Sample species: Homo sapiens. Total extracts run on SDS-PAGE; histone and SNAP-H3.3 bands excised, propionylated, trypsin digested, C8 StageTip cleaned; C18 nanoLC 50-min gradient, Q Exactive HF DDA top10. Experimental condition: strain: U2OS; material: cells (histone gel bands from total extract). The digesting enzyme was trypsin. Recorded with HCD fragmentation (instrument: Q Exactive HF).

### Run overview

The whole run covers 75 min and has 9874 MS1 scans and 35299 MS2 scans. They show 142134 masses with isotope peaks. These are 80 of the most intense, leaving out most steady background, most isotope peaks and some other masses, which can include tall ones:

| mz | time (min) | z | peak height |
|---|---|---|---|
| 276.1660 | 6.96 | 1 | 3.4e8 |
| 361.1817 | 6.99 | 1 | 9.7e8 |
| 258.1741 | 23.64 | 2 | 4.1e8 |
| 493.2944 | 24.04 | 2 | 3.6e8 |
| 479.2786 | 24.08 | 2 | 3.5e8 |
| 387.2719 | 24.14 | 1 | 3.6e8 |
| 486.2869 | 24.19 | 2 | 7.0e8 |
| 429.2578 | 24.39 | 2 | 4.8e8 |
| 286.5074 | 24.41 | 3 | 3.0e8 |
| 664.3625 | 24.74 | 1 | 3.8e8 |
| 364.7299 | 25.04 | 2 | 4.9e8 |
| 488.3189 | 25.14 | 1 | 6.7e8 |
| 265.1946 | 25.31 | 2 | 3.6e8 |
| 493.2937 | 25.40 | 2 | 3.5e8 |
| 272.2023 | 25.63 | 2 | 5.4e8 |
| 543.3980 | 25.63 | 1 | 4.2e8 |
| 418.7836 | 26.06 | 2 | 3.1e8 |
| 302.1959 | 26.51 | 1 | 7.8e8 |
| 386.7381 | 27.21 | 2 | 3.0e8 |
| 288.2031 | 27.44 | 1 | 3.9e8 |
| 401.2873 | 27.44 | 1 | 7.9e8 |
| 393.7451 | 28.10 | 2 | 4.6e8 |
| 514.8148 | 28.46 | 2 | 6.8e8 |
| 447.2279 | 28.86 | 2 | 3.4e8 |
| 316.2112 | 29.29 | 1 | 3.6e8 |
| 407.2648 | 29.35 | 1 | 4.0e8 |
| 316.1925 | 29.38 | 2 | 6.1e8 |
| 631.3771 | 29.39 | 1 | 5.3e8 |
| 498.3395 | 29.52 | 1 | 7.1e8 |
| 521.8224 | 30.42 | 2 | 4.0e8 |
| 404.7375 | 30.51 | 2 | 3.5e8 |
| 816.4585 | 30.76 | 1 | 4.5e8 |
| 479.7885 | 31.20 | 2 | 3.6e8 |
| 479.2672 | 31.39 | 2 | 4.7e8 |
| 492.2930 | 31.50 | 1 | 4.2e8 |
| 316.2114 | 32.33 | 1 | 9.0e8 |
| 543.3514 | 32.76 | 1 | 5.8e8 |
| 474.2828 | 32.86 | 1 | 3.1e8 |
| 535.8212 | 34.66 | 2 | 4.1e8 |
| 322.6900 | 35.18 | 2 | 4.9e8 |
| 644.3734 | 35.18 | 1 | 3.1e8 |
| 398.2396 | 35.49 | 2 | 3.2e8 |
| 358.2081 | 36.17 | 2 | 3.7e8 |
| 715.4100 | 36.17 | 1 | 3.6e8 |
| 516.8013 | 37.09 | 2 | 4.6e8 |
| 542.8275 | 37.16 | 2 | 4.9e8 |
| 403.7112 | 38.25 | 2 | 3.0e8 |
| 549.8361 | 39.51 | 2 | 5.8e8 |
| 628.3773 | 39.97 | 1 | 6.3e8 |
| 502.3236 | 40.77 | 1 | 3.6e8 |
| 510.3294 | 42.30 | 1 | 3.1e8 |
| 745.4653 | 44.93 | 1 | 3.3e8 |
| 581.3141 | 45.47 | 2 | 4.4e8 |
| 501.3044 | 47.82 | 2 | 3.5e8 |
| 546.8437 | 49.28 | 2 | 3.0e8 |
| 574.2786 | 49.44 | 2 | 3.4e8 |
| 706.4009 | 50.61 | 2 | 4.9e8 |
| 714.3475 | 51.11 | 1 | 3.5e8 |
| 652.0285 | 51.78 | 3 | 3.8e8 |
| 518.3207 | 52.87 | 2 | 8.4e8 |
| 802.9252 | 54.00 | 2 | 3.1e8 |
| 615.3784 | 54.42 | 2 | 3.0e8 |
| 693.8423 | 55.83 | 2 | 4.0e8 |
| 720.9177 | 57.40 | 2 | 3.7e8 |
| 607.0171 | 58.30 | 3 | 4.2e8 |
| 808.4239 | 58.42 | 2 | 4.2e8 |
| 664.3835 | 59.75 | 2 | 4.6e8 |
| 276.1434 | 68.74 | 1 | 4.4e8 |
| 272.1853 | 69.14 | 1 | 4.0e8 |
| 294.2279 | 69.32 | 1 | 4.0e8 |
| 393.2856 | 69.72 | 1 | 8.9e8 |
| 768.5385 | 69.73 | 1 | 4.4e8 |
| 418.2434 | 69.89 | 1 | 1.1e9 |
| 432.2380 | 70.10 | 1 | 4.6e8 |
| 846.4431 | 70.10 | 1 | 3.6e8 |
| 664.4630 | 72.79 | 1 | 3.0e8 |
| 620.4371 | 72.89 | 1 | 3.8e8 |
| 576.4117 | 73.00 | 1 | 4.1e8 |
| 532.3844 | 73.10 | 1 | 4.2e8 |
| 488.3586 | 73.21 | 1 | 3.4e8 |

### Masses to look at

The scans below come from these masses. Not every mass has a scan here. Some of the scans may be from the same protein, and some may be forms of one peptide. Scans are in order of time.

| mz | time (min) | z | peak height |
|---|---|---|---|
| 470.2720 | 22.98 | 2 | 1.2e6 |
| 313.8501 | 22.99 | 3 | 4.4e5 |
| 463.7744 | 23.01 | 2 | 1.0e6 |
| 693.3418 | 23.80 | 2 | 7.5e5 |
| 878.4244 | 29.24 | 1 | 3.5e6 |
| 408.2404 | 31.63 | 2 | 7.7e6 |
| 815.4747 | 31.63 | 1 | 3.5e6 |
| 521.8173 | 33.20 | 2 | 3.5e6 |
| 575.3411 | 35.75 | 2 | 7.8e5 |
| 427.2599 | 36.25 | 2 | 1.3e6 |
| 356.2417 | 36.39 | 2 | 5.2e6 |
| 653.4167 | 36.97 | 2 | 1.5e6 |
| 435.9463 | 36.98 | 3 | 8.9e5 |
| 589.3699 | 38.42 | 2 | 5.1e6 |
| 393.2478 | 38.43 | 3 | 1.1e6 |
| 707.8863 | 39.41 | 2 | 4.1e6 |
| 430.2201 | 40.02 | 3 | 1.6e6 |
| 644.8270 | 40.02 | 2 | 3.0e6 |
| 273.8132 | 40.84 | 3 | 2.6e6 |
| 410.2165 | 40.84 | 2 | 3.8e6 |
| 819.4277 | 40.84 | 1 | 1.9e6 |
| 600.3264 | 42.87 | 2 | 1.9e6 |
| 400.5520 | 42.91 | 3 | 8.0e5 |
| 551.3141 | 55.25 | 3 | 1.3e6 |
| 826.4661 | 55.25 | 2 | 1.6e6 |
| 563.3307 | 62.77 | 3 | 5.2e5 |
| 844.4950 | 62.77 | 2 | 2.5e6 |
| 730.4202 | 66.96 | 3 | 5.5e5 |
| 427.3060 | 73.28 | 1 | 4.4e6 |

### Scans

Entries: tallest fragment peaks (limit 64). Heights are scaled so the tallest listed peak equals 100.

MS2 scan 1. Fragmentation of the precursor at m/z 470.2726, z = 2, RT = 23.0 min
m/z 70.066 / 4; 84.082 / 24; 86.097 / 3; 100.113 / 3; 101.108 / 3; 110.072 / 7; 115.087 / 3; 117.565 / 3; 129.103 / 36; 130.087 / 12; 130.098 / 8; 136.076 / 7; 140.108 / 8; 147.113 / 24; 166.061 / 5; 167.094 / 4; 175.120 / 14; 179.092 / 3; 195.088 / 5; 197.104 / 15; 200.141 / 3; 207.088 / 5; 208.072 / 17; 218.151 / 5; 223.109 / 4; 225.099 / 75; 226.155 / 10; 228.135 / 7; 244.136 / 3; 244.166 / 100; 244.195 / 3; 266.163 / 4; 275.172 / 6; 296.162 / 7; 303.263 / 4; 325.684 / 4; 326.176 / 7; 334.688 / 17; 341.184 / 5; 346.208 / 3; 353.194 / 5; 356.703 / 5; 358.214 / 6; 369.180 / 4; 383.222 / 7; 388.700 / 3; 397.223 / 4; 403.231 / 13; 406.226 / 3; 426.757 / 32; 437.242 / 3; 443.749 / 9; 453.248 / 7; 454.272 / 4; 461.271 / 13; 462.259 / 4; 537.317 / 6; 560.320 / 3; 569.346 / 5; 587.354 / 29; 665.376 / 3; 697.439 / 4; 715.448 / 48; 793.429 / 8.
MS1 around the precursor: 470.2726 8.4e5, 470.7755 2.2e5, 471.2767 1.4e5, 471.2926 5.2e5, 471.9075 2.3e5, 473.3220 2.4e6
Candidate: SHKK(+56.03)GAGAK
ID confidence: 90%
Interpreted peaks: 147.113 [y1]; 218.151 [y2]; 275.172 [y3]; 346.208 [y4]; 403.231 [y5]; 587.354 [y6]; 715.448 [y7]; 426.757 [y8(2+)]; 225.099 [b2]; 353.194 [b3]; 537.317 [b4]; 665.376 [b6]; 793.429 [b8]; 397.223 [b8(2+)]; 129.103 [y1-H2O]; 130.087 [y1-NH3]; 200.141 [y2-H2O]; 207.088 [b2-H2O]; 197.104 [a2]; 461.271 [p-H2O(2+)]; 266.163 [internal-HK]; 84.082 [imm. K-NH3]; 101.108 [imm. K]; 110.072 [imm. H]

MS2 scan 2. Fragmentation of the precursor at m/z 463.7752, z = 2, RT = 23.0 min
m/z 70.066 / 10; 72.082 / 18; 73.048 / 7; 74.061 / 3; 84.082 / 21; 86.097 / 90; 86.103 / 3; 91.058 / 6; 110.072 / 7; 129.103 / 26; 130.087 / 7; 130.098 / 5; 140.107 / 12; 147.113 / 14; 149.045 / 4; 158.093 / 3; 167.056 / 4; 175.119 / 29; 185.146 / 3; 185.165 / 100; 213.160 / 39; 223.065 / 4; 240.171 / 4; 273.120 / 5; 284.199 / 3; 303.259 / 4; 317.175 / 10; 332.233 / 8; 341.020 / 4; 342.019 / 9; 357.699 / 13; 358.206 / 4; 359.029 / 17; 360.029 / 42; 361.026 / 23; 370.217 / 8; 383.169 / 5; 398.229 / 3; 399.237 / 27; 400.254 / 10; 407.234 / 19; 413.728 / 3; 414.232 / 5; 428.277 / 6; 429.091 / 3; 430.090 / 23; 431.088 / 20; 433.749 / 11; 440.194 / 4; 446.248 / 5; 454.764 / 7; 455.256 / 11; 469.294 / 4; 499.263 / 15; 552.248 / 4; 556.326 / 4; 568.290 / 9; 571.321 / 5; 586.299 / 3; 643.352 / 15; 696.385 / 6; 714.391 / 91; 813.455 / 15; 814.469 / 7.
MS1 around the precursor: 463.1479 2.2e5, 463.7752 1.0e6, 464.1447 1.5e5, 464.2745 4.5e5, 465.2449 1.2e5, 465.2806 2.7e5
Candidate: IVASSHGKK
ID confidence: 99%
Interpreted peaks: 147.113 [y1]; 332.233 [y3]; 469.294 [y4]; 556.326 [y5]; 643.352 [y6]; 714.391 [y7]; 357.699 [y7(2+)]; 813.455 [y8]; 407.234 [y8(2+)]; 213.160 [b2]; 284.199 [b3]; 129.103 [y1-H2O]; 130.087 [y1-NH3]; 696.385 [y7-H2O]; 398.229 [y8-H2O(2+)]; 185.165 [a2]; 454.764 [p-H2O(2+)]; 455.256 [p-NH3(2+)]; 383.169 [internal-ASSH]; 72.082 [imm. V]; 84.082 [imm. K-NH3]; 86.097 [imm. L/I]; 110.072 [imm. H]

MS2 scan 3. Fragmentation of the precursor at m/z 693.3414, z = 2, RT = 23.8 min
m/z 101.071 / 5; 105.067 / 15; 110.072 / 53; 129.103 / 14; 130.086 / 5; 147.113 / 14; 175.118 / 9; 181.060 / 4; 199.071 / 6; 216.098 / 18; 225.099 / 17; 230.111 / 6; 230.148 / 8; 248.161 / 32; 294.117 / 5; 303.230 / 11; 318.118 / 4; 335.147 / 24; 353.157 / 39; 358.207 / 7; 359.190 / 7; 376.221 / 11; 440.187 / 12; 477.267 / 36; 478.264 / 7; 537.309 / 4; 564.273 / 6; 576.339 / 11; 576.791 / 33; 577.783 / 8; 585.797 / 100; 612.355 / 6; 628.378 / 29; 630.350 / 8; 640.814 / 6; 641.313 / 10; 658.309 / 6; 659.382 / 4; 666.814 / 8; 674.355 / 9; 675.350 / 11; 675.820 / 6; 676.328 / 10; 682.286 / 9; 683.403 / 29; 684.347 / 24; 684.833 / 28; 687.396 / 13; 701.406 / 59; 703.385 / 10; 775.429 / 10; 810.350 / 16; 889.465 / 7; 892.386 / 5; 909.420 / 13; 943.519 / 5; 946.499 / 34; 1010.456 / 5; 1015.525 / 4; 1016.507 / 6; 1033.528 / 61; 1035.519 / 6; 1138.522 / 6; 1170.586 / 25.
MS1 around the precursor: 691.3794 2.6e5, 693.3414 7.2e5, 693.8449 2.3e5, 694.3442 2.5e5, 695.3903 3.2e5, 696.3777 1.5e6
Candidate: SQHSGNAQVTQTK
ID confidence: 99%
Interpreted peaks: 147.113 [y1]; 248.161 [y2]; 376.221 [y3]; 477.267 [y4]; 576.339 [y5]; 775.429 [y7]; 889.465 [y8]; 946.499 [y9]; 1033.528 [y10]; 1170.586 [y11]; 585.797 [y11(2+)]; 216.098 [b2]; 353.157 [b3]; 440.187 [b4]; 682.286 [b7]; 810.350 [b8]; 909.420 [b9]; 1010.456 [b10]; 1138.522 [b11]; 129.103 [y1-H2O]; 130.086 [y1-NH3]; 230.148 [y2-H2O]; 358.207 [y3-H2O]; 359.190 [y3-NH3]; 1015.525 [y10-H2O]; 1016.507 [y10-NH3]; 576.791 [y11-H2O(2+)]; 640.814 [y12-H2O(2+)]; 641.313 [y12-NH3(2+)]; 199.071 [b2-NH3]; 335.147 [b3-H2O]; 892.386 [b9-NH3]; 684.347 [p-H2O(2+)]; 684.833 [p-NH3(2+)]; 225.099 [internal-HS]; 230.111 [internal-TQ]; 101.071 [imm. Q]; 110.072 [imm. H]

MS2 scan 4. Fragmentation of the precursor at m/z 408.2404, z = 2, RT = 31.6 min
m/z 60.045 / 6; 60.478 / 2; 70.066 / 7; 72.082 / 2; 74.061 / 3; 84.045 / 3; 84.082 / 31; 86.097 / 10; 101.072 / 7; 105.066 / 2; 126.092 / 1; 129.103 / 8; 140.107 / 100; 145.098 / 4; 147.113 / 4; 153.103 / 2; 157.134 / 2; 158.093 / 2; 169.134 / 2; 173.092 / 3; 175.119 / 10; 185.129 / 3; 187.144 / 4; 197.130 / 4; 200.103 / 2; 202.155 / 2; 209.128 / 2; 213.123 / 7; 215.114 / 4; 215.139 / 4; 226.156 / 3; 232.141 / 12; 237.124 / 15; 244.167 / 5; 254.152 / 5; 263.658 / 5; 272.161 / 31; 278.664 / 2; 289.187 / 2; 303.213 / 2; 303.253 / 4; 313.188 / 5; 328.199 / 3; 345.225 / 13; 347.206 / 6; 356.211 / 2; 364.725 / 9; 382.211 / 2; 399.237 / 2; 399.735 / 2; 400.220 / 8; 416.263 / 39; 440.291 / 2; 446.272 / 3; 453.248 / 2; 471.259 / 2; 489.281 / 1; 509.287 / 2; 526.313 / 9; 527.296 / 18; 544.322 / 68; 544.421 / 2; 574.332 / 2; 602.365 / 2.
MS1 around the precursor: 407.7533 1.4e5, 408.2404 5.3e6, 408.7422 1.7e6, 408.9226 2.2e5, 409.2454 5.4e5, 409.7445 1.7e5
Candidate: SK(+56.03)QALGR
ID confidence: 90%
Interpreted peaks: 175.119 [y1]; 232.141 [y2]; 345.225 [y3]; 416.263 [y4]; 544.322 [y5]; 364.725 [y6(2+)]; 272.161 [b2]; 400.220 [b3]; 471.259 [b4]; 158.093 [y1-NH3]; 215.114 [y2-NH3]; 328.199 [y3-NH3]; 527.296 [y5-NH3]; 356.211 [y6-NH3(2+)]; 254.152 [b2-H2O]; 382.211 [b3-H2O]; 453.248 [b4-H2O]; 60.045 [a1]; 244.167 [a2]; 399.237 [p-H2O(2+)]; 157.134 [internal-AL-CO]; 185.129 [internal-AL]; 200.103 [internal-QA]; 313.188 [internal-K(+56.03)Q]; 84.045 [imm. Q-NH3]; 86.097 [imm. L/I]; 101.072 [imm. Q]

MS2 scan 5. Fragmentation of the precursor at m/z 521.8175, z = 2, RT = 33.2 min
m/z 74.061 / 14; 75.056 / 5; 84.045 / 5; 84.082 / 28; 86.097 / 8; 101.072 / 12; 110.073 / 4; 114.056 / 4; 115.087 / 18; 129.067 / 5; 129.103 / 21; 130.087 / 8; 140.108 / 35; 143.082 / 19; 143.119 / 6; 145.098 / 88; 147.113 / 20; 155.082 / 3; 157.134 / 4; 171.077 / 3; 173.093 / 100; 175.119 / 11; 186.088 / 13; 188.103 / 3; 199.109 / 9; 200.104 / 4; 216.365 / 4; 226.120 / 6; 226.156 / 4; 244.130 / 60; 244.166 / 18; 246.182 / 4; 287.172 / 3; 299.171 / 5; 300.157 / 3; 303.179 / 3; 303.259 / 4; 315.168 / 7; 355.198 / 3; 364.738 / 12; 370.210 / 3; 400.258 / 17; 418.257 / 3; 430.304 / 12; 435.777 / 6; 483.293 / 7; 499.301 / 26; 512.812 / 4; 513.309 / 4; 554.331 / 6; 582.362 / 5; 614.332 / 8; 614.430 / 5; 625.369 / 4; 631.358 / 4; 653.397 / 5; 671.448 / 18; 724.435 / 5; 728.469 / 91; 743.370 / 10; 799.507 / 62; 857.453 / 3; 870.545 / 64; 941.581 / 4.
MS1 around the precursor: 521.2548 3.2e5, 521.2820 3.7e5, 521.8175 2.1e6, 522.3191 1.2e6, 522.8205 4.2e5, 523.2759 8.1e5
Candidate: TAAAGGK(+56.03)K(+56.03)VK
ID confidence: 90%
Interpreted peaks: 147.113 [y1]; 246.182 [y2]; 430.304 [y3]; 614.430 [y4]; 671.448 [y5]; 728.469 [y6]; 364.738 [y6(2+)]; 799.507 [y7]; 400.258 [y7(2+)]; 870.545 [y8]; 435.777 [y8(2+)]; 941.581 [y9]; 173.093 [b2]; 244.130 [b3]; 315.168 [b4]; 129.103 [y1-H2O]; 130.087 [y1-NH3]; 155.082 [b2-H2O]; 226.120 [b3-H2O]; 74.061 [a1]; 145.098 [a2]; 287.172 [a4]; 512.812 [p-H2O(2+)]; 513.309 [p-NH3(2+)]; 101.072 [internal-AG-CO]; 115.087 [internal-AA-CO]; 129.067 [internal-AG]; 143.082 [internal-AA]; 186.088 [internal-AGG]; 200.104 [internal-AAG]; 299.171 [internal-GGK(+56.03)]; 370.210 [internal-AGGK(+56.03)]; 483.293 [internal-GGK(+56.03)K(+56.03)]; 84.082 [imm. K-NH3]

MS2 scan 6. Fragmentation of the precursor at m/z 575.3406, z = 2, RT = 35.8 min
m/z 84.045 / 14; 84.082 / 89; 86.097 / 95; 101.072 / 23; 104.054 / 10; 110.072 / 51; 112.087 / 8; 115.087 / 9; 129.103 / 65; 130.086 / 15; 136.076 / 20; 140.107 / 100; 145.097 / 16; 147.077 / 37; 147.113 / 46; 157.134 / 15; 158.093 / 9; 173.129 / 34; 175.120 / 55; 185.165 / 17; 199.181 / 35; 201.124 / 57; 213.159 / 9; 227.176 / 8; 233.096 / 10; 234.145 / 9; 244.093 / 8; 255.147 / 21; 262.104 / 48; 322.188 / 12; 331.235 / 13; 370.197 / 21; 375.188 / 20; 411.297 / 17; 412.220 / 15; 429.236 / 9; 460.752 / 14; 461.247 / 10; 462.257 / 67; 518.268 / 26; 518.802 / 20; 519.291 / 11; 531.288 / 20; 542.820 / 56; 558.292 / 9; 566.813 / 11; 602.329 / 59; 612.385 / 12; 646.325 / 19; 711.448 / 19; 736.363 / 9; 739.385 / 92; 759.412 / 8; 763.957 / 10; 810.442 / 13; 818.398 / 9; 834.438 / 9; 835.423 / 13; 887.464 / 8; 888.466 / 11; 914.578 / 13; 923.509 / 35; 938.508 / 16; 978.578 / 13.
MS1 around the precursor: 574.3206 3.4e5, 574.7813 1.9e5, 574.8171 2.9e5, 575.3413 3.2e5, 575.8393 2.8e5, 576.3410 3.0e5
Candidate: LIK(+56.03)HAVQER
ID confidence: 90%
Interpreted peaks: 175.120 [y1]; 531.288 [y4]; 602.329 [y5]; 739.385 [y6]; 370.197 [y6(2+)]; 923.509 [y7]; 462.257 [y7(2+)]; 518.802 [y8(2+)]; 227.176 [b2]; 411.297 [b3]; 158.093 [y1-NH3]; 199.181 [a2]; 84.045 [imm. E-H2O]; 86.097 [imm. L/I]; 101.072 [imm. Q]; 110.072 [imm. H]; 112.087 [imm. R-NH3]

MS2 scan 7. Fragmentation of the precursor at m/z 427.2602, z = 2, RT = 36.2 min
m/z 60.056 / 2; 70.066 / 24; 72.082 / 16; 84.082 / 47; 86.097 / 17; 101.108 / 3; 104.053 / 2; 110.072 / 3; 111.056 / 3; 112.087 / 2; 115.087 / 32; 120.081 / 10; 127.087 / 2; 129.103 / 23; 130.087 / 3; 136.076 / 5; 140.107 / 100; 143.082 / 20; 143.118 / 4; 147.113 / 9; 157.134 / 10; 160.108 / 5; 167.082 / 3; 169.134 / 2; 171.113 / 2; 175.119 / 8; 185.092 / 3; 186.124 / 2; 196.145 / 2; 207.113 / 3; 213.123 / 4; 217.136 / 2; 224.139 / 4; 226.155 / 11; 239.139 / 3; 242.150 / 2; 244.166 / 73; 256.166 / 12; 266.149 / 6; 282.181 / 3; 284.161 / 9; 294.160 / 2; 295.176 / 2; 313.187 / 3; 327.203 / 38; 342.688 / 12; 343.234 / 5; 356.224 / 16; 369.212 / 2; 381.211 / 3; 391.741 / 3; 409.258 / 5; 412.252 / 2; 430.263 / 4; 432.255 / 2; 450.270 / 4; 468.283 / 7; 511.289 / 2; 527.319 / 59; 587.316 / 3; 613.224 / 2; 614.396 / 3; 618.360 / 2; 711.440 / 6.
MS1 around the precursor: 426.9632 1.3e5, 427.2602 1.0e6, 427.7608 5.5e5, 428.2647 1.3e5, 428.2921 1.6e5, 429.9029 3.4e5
Candidate: AAK(+56.03)PSVPK
ID confidence: 90%
Interpreted peaks: 147.113 [y1]; 244.166 [y2]; 343.234 [y3]; 430.263 [y4]; 527.319 [y5]; 711.440 [y6]; 356.224 [y6(2+)]; 391.741 [y7(2+)]; 143.082 [b2]; 327.203 [b3]; 511.289 [b5]; 129.103 [y1-H2O]; 130.087 [y1-NH3]; 226.155 [y2-H2O]; 412.252 [y4-H2O]; 115.087 [a2]; 167.082 [internal-PS-H2O]; 185.092 [internal-PS]; 256.166 [internal-AK(+56.03)]; 266.149 [internal-PSV-H2O]; 282.181 [internal-K(+56.03)P]; 284.161 [internal-PSV]; 369.212 [internal-K(+56.03)PS]; 381.211 [internal-PSVP]; 468.283 [internal-K(+56.03)PSV]; 70.066 [imm. P]; 72.082 [imm. V]; 84.082 [imm. K-NH3]; 101.108 [imm. K]

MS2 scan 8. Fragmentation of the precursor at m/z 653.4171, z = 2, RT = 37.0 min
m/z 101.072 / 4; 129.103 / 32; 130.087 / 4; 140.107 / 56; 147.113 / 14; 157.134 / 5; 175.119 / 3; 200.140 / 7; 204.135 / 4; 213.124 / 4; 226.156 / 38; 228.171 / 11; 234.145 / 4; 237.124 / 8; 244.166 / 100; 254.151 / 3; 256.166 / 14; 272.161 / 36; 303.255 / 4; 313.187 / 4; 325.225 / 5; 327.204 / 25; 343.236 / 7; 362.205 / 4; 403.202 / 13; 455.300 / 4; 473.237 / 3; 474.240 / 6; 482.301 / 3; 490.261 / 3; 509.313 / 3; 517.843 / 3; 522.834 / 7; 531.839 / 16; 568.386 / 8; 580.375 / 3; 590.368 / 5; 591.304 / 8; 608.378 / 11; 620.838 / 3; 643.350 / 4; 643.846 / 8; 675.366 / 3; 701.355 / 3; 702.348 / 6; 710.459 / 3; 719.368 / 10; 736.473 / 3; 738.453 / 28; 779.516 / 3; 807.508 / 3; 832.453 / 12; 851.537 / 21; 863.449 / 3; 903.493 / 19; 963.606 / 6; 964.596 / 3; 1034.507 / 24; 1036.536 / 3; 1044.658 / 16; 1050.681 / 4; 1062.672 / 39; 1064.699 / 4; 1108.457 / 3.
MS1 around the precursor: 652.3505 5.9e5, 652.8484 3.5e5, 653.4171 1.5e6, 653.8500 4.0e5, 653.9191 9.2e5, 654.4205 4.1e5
Against scan 7, the neutral mass is about 452.31 Da heavier. The peaks in common include that scan's y1, y2 and y3. Moved by the same mass: scan 7's b5 to 963.606 (b9 here).
Candidate: K(+56.03)AAKPSVPKVPK
ID confidence: 90%
Interpreted peaks: 147.113 [y1]; 244.166 [y2]; 343.236 [y3]; 568.386 [y5]; 851.537 [y8]; 1050.681 [y10]; 256.166 [b2]; 327.204 [b3]; 455.300 [b4]; 738.453 [b7]; 963.606 [b9]; 482.301 [b9(2+)]; 1062.672 [b10]; 531.839 [b10(2+)]; 129.103 [y1-H2O]; 130.087 [y1-NH3]; 226.156 [y2-H2O]; 325.225 [y3-H2O]; 736.473 [y7-H2O]; 1044.658 [b10-H2O]; 522.834 [b10-H2O(2+)]; 157.134 [a1]; 228.171 [a2]; 710.459 [a7]; 200.140 [internal-AK]; 313.187 [internal-KPS]; 509.313 [internal-PSVPK]; 608.378 [internal-PSVPKV]

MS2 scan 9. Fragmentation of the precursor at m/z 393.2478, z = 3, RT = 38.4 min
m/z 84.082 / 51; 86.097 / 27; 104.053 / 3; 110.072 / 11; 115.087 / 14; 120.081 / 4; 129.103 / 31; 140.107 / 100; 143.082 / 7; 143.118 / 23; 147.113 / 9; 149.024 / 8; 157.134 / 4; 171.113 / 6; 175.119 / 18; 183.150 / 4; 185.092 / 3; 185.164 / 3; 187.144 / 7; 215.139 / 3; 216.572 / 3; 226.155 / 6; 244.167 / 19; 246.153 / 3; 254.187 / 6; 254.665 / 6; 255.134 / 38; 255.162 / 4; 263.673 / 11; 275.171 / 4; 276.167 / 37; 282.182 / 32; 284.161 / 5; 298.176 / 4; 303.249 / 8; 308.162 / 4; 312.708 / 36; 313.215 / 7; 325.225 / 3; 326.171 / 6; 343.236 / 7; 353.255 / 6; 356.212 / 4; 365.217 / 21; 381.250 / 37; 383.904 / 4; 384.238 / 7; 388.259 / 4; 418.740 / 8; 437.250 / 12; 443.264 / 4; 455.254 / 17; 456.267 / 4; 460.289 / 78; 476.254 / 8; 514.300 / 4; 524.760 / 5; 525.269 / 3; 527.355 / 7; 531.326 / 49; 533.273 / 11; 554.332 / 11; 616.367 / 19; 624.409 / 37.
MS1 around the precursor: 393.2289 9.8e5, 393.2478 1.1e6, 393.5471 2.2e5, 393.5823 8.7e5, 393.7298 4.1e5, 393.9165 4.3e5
Compared with scan 8, this peptide measures about 128.10 Da lighter. Shared peaks include that scan's y1, y2 and y3.
Candidate: AAKPSVPK(+56.03)VPK
ID confidence: 90%
Interpreted peaks: 147.113 [y1]; 244.167 [y2]; 343.236 [y3]; 527.355 [y4]; 624.409 [y5]; 312.708 [y5(2+)]; 143.082 [b2]; 554.332 [b6]; 129.103 [y1-H2O]; 226.155 [y2-H2O]; 325.225 [y3-H2O]; 437.250 [b5-H2O]; 115.087 [a2]; 84.082 [imm. K-NH3]

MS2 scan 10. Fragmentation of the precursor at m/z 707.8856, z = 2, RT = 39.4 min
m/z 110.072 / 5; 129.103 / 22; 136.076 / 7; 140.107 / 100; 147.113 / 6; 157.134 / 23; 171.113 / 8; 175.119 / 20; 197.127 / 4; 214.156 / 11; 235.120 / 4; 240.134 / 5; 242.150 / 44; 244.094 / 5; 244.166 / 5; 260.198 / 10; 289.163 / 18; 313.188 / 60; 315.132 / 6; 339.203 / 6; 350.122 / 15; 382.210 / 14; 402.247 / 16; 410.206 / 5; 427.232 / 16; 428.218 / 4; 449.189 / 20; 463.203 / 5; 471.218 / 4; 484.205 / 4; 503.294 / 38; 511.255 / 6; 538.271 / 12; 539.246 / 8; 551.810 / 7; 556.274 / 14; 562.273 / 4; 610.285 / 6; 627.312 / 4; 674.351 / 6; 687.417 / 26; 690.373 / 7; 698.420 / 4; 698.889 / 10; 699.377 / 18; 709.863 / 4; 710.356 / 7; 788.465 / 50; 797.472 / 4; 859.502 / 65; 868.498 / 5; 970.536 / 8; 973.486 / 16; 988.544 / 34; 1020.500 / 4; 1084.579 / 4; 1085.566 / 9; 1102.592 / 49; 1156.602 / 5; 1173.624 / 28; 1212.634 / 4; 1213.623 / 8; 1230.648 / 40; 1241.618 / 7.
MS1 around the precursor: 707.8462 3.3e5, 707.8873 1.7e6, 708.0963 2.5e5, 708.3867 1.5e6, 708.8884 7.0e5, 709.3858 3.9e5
Candidate: K(+56.03)GANEATK(+56.03)TLNR
ID confidence: 90%
Interpreted peaks: 175.119 [y1]; 289.163 [y2]; 402.247 [y3]; 503.294 [y4]; 687.417 [y5]; 788.465 [y6]; 859.502 [y7]; 988.544 [y8]; 1102.592 [y9]; 1173.624 [y10]; 1230.648 [y11]; 242.150 [b2]; 313.188 [b3]; 427.232 [b4]; 556.274 [b5]; 627.312 [b6]; 970.536 [y8-H2O]; 1084.579 [y9-H2O]; 1085.566 [y9-NH3]; 1156.602 [y10-NH3]; 1212.634 [y11-H2O]; 1213.623 [y11-NH3]; 410.206 [b4-NH3]; 539.246 [b5-NH3]; 610.285 [b6-NH3]; 710.356 [b7-H2O]; 157.134 [a1]; 214.156 [a2]; 698.889 [p-H2O(2+)]; 699.377 [p-NH3(2+)]; 244.094 [internal-NE]; 315.132 [internal-ANE]

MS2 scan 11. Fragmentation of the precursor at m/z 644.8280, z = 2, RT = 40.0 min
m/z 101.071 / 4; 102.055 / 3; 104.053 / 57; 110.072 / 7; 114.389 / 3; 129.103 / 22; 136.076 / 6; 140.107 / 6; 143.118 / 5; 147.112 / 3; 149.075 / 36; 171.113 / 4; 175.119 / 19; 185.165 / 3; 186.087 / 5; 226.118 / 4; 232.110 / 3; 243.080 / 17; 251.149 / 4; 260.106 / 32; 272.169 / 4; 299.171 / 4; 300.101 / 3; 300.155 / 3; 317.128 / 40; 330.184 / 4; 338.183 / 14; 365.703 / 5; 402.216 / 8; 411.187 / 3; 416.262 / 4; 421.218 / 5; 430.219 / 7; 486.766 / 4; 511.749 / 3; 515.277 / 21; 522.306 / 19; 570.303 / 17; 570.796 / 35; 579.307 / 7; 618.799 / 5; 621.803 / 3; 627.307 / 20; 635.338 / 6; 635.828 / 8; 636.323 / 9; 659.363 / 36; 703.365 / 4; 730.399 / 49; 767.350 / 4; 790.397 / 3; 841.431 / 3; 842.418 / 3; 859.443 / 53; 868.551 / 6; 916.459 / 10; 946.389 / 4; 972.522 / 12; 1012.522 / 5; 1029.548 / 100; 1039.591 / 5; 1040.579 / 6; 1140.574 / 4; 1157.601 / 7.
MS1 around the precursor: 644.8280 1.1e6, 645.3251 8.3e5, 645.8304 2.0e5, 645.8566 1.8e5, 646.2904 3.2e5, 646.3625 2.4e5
Candidate: MQGLEAHK(+56.03)YR
ID confidence: 90%
Interpreted peaks: 175.119 [y1]; 338.183 [y2]; 522.306 [y3]; 659.363 [y4]; 730.399 [y5]; 365.703 [y5(2+)]; 859.443 [y6]; 972.522 [y7]; 486.766 [y7(2+)]; 1029.548 [y8]; 515.277 [y8(2+)]; 1157.601 [y9]; 579.307 [y9(2+)]; 260.106 [b2]; 317.128 [b3]; 767.350 [b7]; 841.431 [y6-H2O]; 842.418 [y6-NH3]; 421.218 [y6-H2O(2+)]; 1012.522 [y8-NH3]; 1140.574 [y9-NH3]; 570.303 [y9-H2O(2+)]; 570.796 [y9-NH3(2+)]; 243.080 [b2-NH3]; 300.101 [b3-NH3]; 232.110 [a2]; 635.828 [p-H2O(2+)]; 143.118 [internal-GL-CO]; 171.113 [internal-GL]; 186.087 [internal-QG]; 299.171 [internal-QGL]; 300.155 [internal-GLE]; 101.071 [imm. Q]; 102.055 [imm. E]; 104.053 [imm. M]; 110.072 [imm. H]; 136.076 [imm. Y]

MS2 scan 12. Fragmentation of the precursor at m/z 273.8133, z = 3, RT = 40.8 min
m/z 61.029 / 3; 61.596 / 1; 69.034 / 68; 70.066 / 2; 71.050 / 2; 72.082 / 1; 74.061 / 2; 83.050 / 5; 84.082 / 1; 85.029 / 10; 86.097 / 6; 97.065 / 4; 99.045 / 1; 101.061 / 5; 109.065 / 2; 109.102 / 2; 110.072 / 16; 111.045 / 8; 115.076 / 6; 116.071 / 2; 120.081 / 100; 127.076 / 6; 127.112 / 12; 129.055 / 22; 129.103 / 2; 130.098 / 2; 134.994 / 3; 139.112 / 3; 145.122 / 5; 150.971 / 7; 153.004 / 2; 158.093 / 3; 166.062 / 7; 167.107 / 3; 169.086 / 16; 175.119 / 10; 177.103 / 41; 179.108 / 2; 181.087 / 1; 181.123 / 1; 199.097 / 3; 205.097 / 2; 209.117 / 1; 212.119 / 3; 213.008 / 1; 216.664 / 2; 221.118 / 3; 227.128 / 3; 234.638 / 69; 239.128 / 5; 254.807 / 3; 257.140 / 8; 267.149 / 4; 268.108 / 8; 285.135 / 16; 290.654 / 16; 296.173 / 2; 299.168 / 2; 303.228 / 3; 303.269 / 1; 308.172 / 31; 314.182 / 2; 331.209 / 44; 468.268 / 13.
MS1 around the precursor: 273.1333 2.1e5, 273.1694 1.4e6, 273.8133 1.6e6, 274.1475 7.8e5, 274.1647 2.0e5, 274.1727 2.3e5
Candidate: GFFHGVR
ID confidence: 98%
Interpreted peaks: 175.119 [y1]; 331.209 [y3]; 468.268 [y4]; 234.638 [y4(2+)]; 308.172 [y5(2+)]; 254.807 [y6(3+)]; 205.097 [b2]; 158.093 [y1-NH3]; 314.182 [y3-NH3]; 177.103 [a2]; 257.140 [internal-FH-CO]; 285.135 [internal-FH]; 72.082 [imm. V]; 110.072 [imm. H]; 120.081 [imm. F]

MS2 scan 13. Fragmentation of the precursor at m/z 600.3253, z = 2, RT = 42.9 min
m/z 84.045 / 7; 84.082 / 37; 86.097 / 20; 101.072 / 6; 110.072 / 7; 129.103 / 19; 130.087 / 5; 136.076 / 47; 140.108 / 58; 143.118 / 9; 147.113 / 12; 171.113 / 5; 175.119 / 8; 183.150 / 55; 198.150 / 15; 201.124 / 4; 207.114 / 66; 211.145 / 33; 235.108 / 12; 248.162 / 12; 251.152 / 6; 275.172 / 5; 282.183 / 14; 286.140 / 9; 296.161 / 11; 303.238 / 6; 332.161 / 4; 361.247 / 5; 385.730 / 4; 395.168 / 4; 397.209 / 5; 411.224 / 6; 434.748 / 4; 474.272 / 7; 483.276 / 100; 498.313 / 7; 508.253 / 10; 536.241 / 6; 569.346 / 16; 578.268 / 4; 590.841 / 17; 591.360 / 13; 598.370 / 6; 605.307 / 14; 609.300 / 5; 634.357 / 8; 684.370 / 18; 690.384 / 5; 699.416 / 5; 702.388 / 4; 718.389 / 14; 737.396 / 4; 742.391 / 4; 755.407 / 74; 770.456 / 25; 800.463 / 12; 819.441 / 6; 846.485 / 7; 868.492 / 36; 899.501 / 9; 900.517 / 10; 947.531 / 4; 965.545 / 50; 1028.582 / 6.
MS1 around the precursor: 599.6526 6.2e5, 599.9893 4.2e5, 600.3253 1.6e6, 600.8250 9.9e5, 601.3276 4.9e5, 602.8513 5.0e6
Candidate: AYPLADAHLTK
ID confidence: 99%
Interpreted peaks: 147.113 [y1]; 248.162 [y2]; 361.247 [y3]; 569.346 [y5]; 684.370 [y6]; 755.407 [y7]; 868.492 [y8]; 434.748 [y8(2+)]; 965.545 [y9]; 483.276 [y9(2+)]; 235.108 [b2]; 332.161 [b3]; 129.103 [y1-H2O]; 130.087 [y1-NH3]; 737.396 [y7-H2O]; 947.531 [y9-H2O]; 474.272 [y9-H2O(2+)]; 207.114 [a2]; 183.150 [internal-PL-CO]; 211.145 [internal-PL]; 251.152 [internal-HL]; 282.183 [internal-PLA]; 395.168 [internal-ADAH]; 397.209 [internal-PLAD]; 605.307 [internal-PLADAH]; 84.082 [imm. K-NH3]; 86.097 [imm. L/I]; 110.072 [imm. H]; 136.076 [imm. Y]

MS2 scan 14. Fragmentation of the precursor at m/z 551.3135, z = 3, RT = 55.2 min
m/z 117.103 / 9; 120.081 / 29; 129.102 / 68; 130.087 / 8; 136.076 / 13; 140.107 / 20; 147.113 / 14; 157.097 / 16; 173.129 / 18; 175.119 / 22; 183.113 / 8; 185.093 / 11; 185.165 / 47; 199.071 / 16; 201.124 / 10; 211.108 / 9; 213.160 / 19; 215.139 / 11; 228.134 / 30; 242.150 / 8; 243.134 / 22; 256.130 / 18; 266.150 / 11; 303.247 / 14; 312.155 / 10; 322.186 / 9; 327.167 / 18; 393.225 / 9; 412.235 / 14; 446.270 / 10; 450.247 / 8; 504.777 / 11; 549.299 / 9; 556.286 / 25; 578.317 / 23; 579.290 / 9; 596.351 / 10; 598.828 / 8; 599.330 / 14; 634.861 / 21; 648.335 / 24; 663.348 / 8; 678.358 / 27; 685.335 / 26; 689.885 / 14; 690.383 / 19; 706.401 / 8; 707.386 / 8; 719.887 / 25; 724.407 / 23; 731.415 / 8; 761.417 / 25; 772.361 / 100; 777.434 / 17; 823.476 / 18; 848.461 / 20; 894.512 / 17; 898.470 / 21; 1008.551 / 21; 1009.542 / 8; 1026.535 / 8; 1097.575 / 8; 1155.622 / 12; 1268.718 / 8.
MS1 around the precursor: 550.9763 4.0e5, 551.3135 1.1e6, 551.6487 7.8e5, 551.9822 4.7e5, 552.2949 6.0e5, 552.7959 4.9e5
Candidate: GVVQLFNAVQK(+56.03)HQK
ID confidence: 90%
Interpreted peaks: 147.113 [y1]; 412.235 [y3]; 596.351 [y4]; 724.407 [y5]; 823.476 [y6]; 894.512 [y7]; 1008.551 [y8]; 504.777 [y8(2+)]; 1155.622 [y9]; 578.317 [y9(2+)]; 1268.718 [y10]; 634.861 [y10(2+)]; 157.097 [b2]; 130.087 [y1-NH3]; 707.386 [y5-NH3]; 690.383 [y11-NH3(2+)]; 129.102 [a2]; 450.247 [internal-QK(+56.03)H]; 120.081 [imm. F]

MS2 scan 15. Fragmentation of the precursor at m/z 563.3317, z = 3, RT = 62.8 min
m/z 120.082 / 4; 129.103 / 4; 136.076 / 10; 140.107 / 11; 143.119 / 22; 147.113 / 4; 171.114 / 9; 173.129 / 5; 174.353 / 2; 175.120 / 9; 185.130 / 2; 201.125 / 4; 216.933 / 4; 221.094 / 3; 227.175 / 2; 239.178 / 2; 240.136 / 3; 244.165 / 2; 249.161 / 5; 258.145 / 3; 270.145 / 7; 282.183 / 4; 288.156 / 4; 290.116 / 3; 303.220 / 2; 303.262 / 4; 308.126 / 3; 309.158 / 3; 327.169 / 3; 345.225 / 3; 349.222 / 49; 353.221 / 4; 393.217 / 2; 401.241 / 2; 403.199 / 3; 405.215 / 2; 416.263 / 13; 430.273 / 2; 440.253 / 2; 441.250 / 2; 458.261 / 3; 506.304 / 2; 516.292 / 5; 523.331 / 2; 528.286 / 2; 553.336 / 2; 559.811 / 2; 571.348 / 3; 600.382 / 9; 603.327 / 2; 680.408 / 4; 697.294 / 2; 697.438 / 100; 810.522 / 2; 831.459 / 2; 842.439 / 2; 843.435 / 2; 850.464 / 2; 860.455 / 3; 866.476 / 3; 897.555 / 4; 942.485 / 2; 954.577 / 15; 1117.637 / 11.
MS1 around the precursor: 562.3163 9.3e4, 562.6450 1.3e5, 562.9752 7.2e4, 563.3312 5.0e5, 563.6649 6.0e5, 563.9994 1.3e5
Candidate: GLSSLLYGSIPK(+56.03)AAVR
ID confidence: 90%
Interpreted peaks: 175.120 [y1]; 345.225 [y3]; 416.263 [y4]; 600.382 [y5]; 697.438 [y6]; 349.222 [y6(2+)]; 810.522 [y7]; 897.555 [y8]; 954.577 [y9]; 1117.637 [y10]; 171.114 [b2]; 258.145 [b3]; 458.261 [b5]; 571.348 [b6]; 680.408 [y6-NH3]; 240.136 [b3-H2O]; 327.169 [b4-H2O]; 440.253 [b5-H2O]; 553.336 [b6-H2O]; 860.455 [b9-H2O]; 143.119 [a2]; 173.129 [internal-LS-CO]; 201.125 [internal-LS]; 221.094 [internal-YG]; 227.175 [internal-LL]; 270.145 [internal-LSS-H2O]; 282.183 [internal-PK(+56.03)]; 288.156 [internal-LSS]; 290.116 [internal-YGS-H2O]; 308.126 [internal-YGS]; 353.221 [internal-PK(+56.03)A]; 401.241 [internal-LSSL]; 136.076 [imm. Y]

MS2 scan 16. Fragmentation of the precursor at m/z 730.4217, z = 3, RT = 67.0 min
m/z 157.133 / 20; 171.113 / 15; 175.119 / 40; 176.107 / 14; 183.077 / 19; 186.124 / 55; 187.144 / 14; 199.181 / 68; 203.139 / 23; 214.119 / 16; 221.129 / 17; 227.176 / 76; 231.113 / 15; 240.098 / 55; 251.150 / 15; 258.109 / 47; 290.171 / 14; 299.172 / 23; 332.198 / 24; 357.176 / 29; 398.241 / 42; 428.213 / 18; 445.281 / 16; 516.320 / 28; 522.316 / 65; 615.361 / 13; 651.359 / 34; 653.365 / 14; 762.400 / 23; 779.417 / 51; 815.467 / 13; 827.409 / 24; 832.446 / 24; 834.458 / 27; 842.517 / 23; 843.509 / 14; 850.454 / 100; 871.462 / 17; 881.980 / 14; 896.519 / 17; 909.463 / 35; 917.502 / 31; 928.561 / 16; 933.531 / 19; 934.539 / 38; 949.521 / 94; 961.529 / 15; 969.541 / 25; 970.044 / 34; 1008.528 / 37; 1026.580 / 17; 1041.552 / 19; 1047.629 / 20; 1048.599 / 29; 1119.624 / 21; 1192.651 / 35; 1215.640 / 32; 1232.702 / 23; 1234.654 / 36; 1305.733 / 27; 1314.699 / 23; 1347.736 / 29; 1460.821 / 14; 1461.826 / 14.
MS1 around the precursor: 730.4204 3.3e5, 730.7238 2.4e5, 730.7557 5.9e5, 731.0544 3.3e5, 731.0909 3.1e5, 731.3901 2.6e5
Candidate: NVK(+56.03)FK(+56.03)ILDAVVAQEPLHR
ID confidence: 90%
Interpreted peaks: 175.119 [y1]; 522.316 [y4]; 651.359 [y5]; 779.417 [y6]; 850.454 [y7]; 949.521 [y8]; 1048.599 [y9]; 1119.624 [y10]; 1234.654 [y11]; 1347.736 [y12]; 1460.821 [y13]; 896.519 [y15(2+)]; 214.119 [b2]; 398.241 [b3]; 842.517 [b6]; 762.400 [y6-NH3]; 832.446 [y7-H2O]; 186.124 [a2]; 299.172 [internal-VAQ]; 428.213 [internal-VAQE]; 445.281 [internal-FK(+56.03)I]; 516.320 [internal-K(+56.03)FK(+56.03)]; 1461.826 [y13 M+1]

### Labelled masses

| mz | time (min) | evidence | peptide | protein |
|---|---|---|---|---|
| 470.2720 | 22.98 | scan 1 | SHKK(+56.03)GAGAK | H1-10 |
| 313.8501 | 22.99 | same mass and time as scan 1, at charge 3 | SHKK(+56.03)GAGAK | H1-10 |
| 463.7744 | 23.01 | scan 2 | IVASSHGKK | SMARCB1 |
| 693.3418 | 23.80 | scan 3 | SQHSGNAQVTQTK | DDX1 |
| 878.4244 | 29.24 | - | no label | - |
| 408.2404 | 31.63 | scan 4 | SK(+56.03)QALGR | SNU13 |
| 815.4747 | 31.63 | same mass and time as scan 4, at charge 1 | SK(+56.03)QALGR | SNU13 |
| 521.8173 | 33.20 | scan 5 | TAAAGGK(+56.03)K(+56.03)VK | H1-10 |
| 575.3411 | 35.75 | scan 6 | LIK(+56.03)HAVQER | EFTUD2 |
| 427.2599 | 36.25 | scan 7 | AAK(+56.03)PSVPK | H1-10 |
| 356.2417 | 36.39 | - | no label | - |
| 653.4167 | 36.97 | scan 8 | K(+56.03)AAKPSVPKVPK | H1-10 |
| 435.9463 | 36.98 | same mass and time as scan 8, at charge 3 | K(+56.03)AAKPSVPKVPK | H1-10 |
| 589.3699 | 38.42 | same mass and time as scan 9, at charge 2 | AAKPSVPK(+56.03)VPK | H1-10 |
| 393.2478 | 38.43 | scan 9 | AAKPSVPK(+56.03)VPK | H1-10 |
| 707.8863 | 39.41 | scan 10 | K(+56.03)GANEATK(+56.03)TLNR | SNU13 |
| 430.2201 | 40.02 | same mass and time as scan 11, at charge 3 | MQGLEAHK(+56.03)YR | SLC25A1 |
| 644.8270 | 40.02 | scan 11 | MQGLEAHK(+56.03)YR | SLC25A1 |
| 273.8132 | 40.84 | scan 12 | GFFHGVR | SLC25A1 |
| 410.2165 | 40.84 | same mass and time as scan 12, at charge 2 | GFFHGVR | SLC25A1 |
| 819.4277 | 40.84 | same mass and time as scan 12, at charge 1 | GFFHGVR | SLC25A1 |
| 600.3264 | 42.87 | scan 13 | AYPLADAHLTK | SNU13 |
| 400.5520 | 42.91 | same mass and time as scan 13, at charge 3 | AYPLADAHLTK | SNU13 |
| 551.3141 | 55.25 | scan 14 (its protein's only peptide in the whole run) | GVVQLFNAVQK(+56.03)HQK | RRP15 (rests on one peptide) |
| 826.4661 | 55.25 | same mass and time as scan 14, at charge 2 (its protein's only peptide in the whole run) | GVVQLFNAVQK(+56.03)HQK | RRP15 (rests on one peptide) |
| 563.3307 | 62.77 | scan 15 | GLSSLLYGSIPK(+56.03)AAVR | SLC25A1 |
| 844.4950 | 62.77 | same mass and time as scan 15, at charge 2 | GLSSLLYGSIPK(+56.03)AAVR | SLC25A1 |
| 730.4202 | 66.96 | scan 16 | NVK(+56.03)FK(+56.03)ILDAVVAQEPLHR | EFTUD2 |
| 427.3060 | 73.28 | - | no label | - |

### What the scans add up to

- Scans 1, 5, 7, 8 and 9: 5 peptides of Histone H1.10 (H1-10, Q92522). These scans cover residues 171-179 and 189-210 of its 213 residues.
- Scans 4, 10 and 13: 3 peptides of NHP2-like protein 1 (SNU13, P55769). These scans cover residues 10-20, 37-48 and 85-91 of its 128 residues.
- Scans 6 and 16: 2 peptides of 116 kDa U5 small nuclear ribonucleoprotein component (EFTUD2, Q15029). These scans cover residues 242-250 and 786-803 of its 972 residues.
- Scans 11, 12 and 15: 3 peptides of Tricarboxylate transport protein, mitochondrial (SLC25A1, P53007). These scans cover residues 86-101, 163-169 and 248-257 of its 311 residues.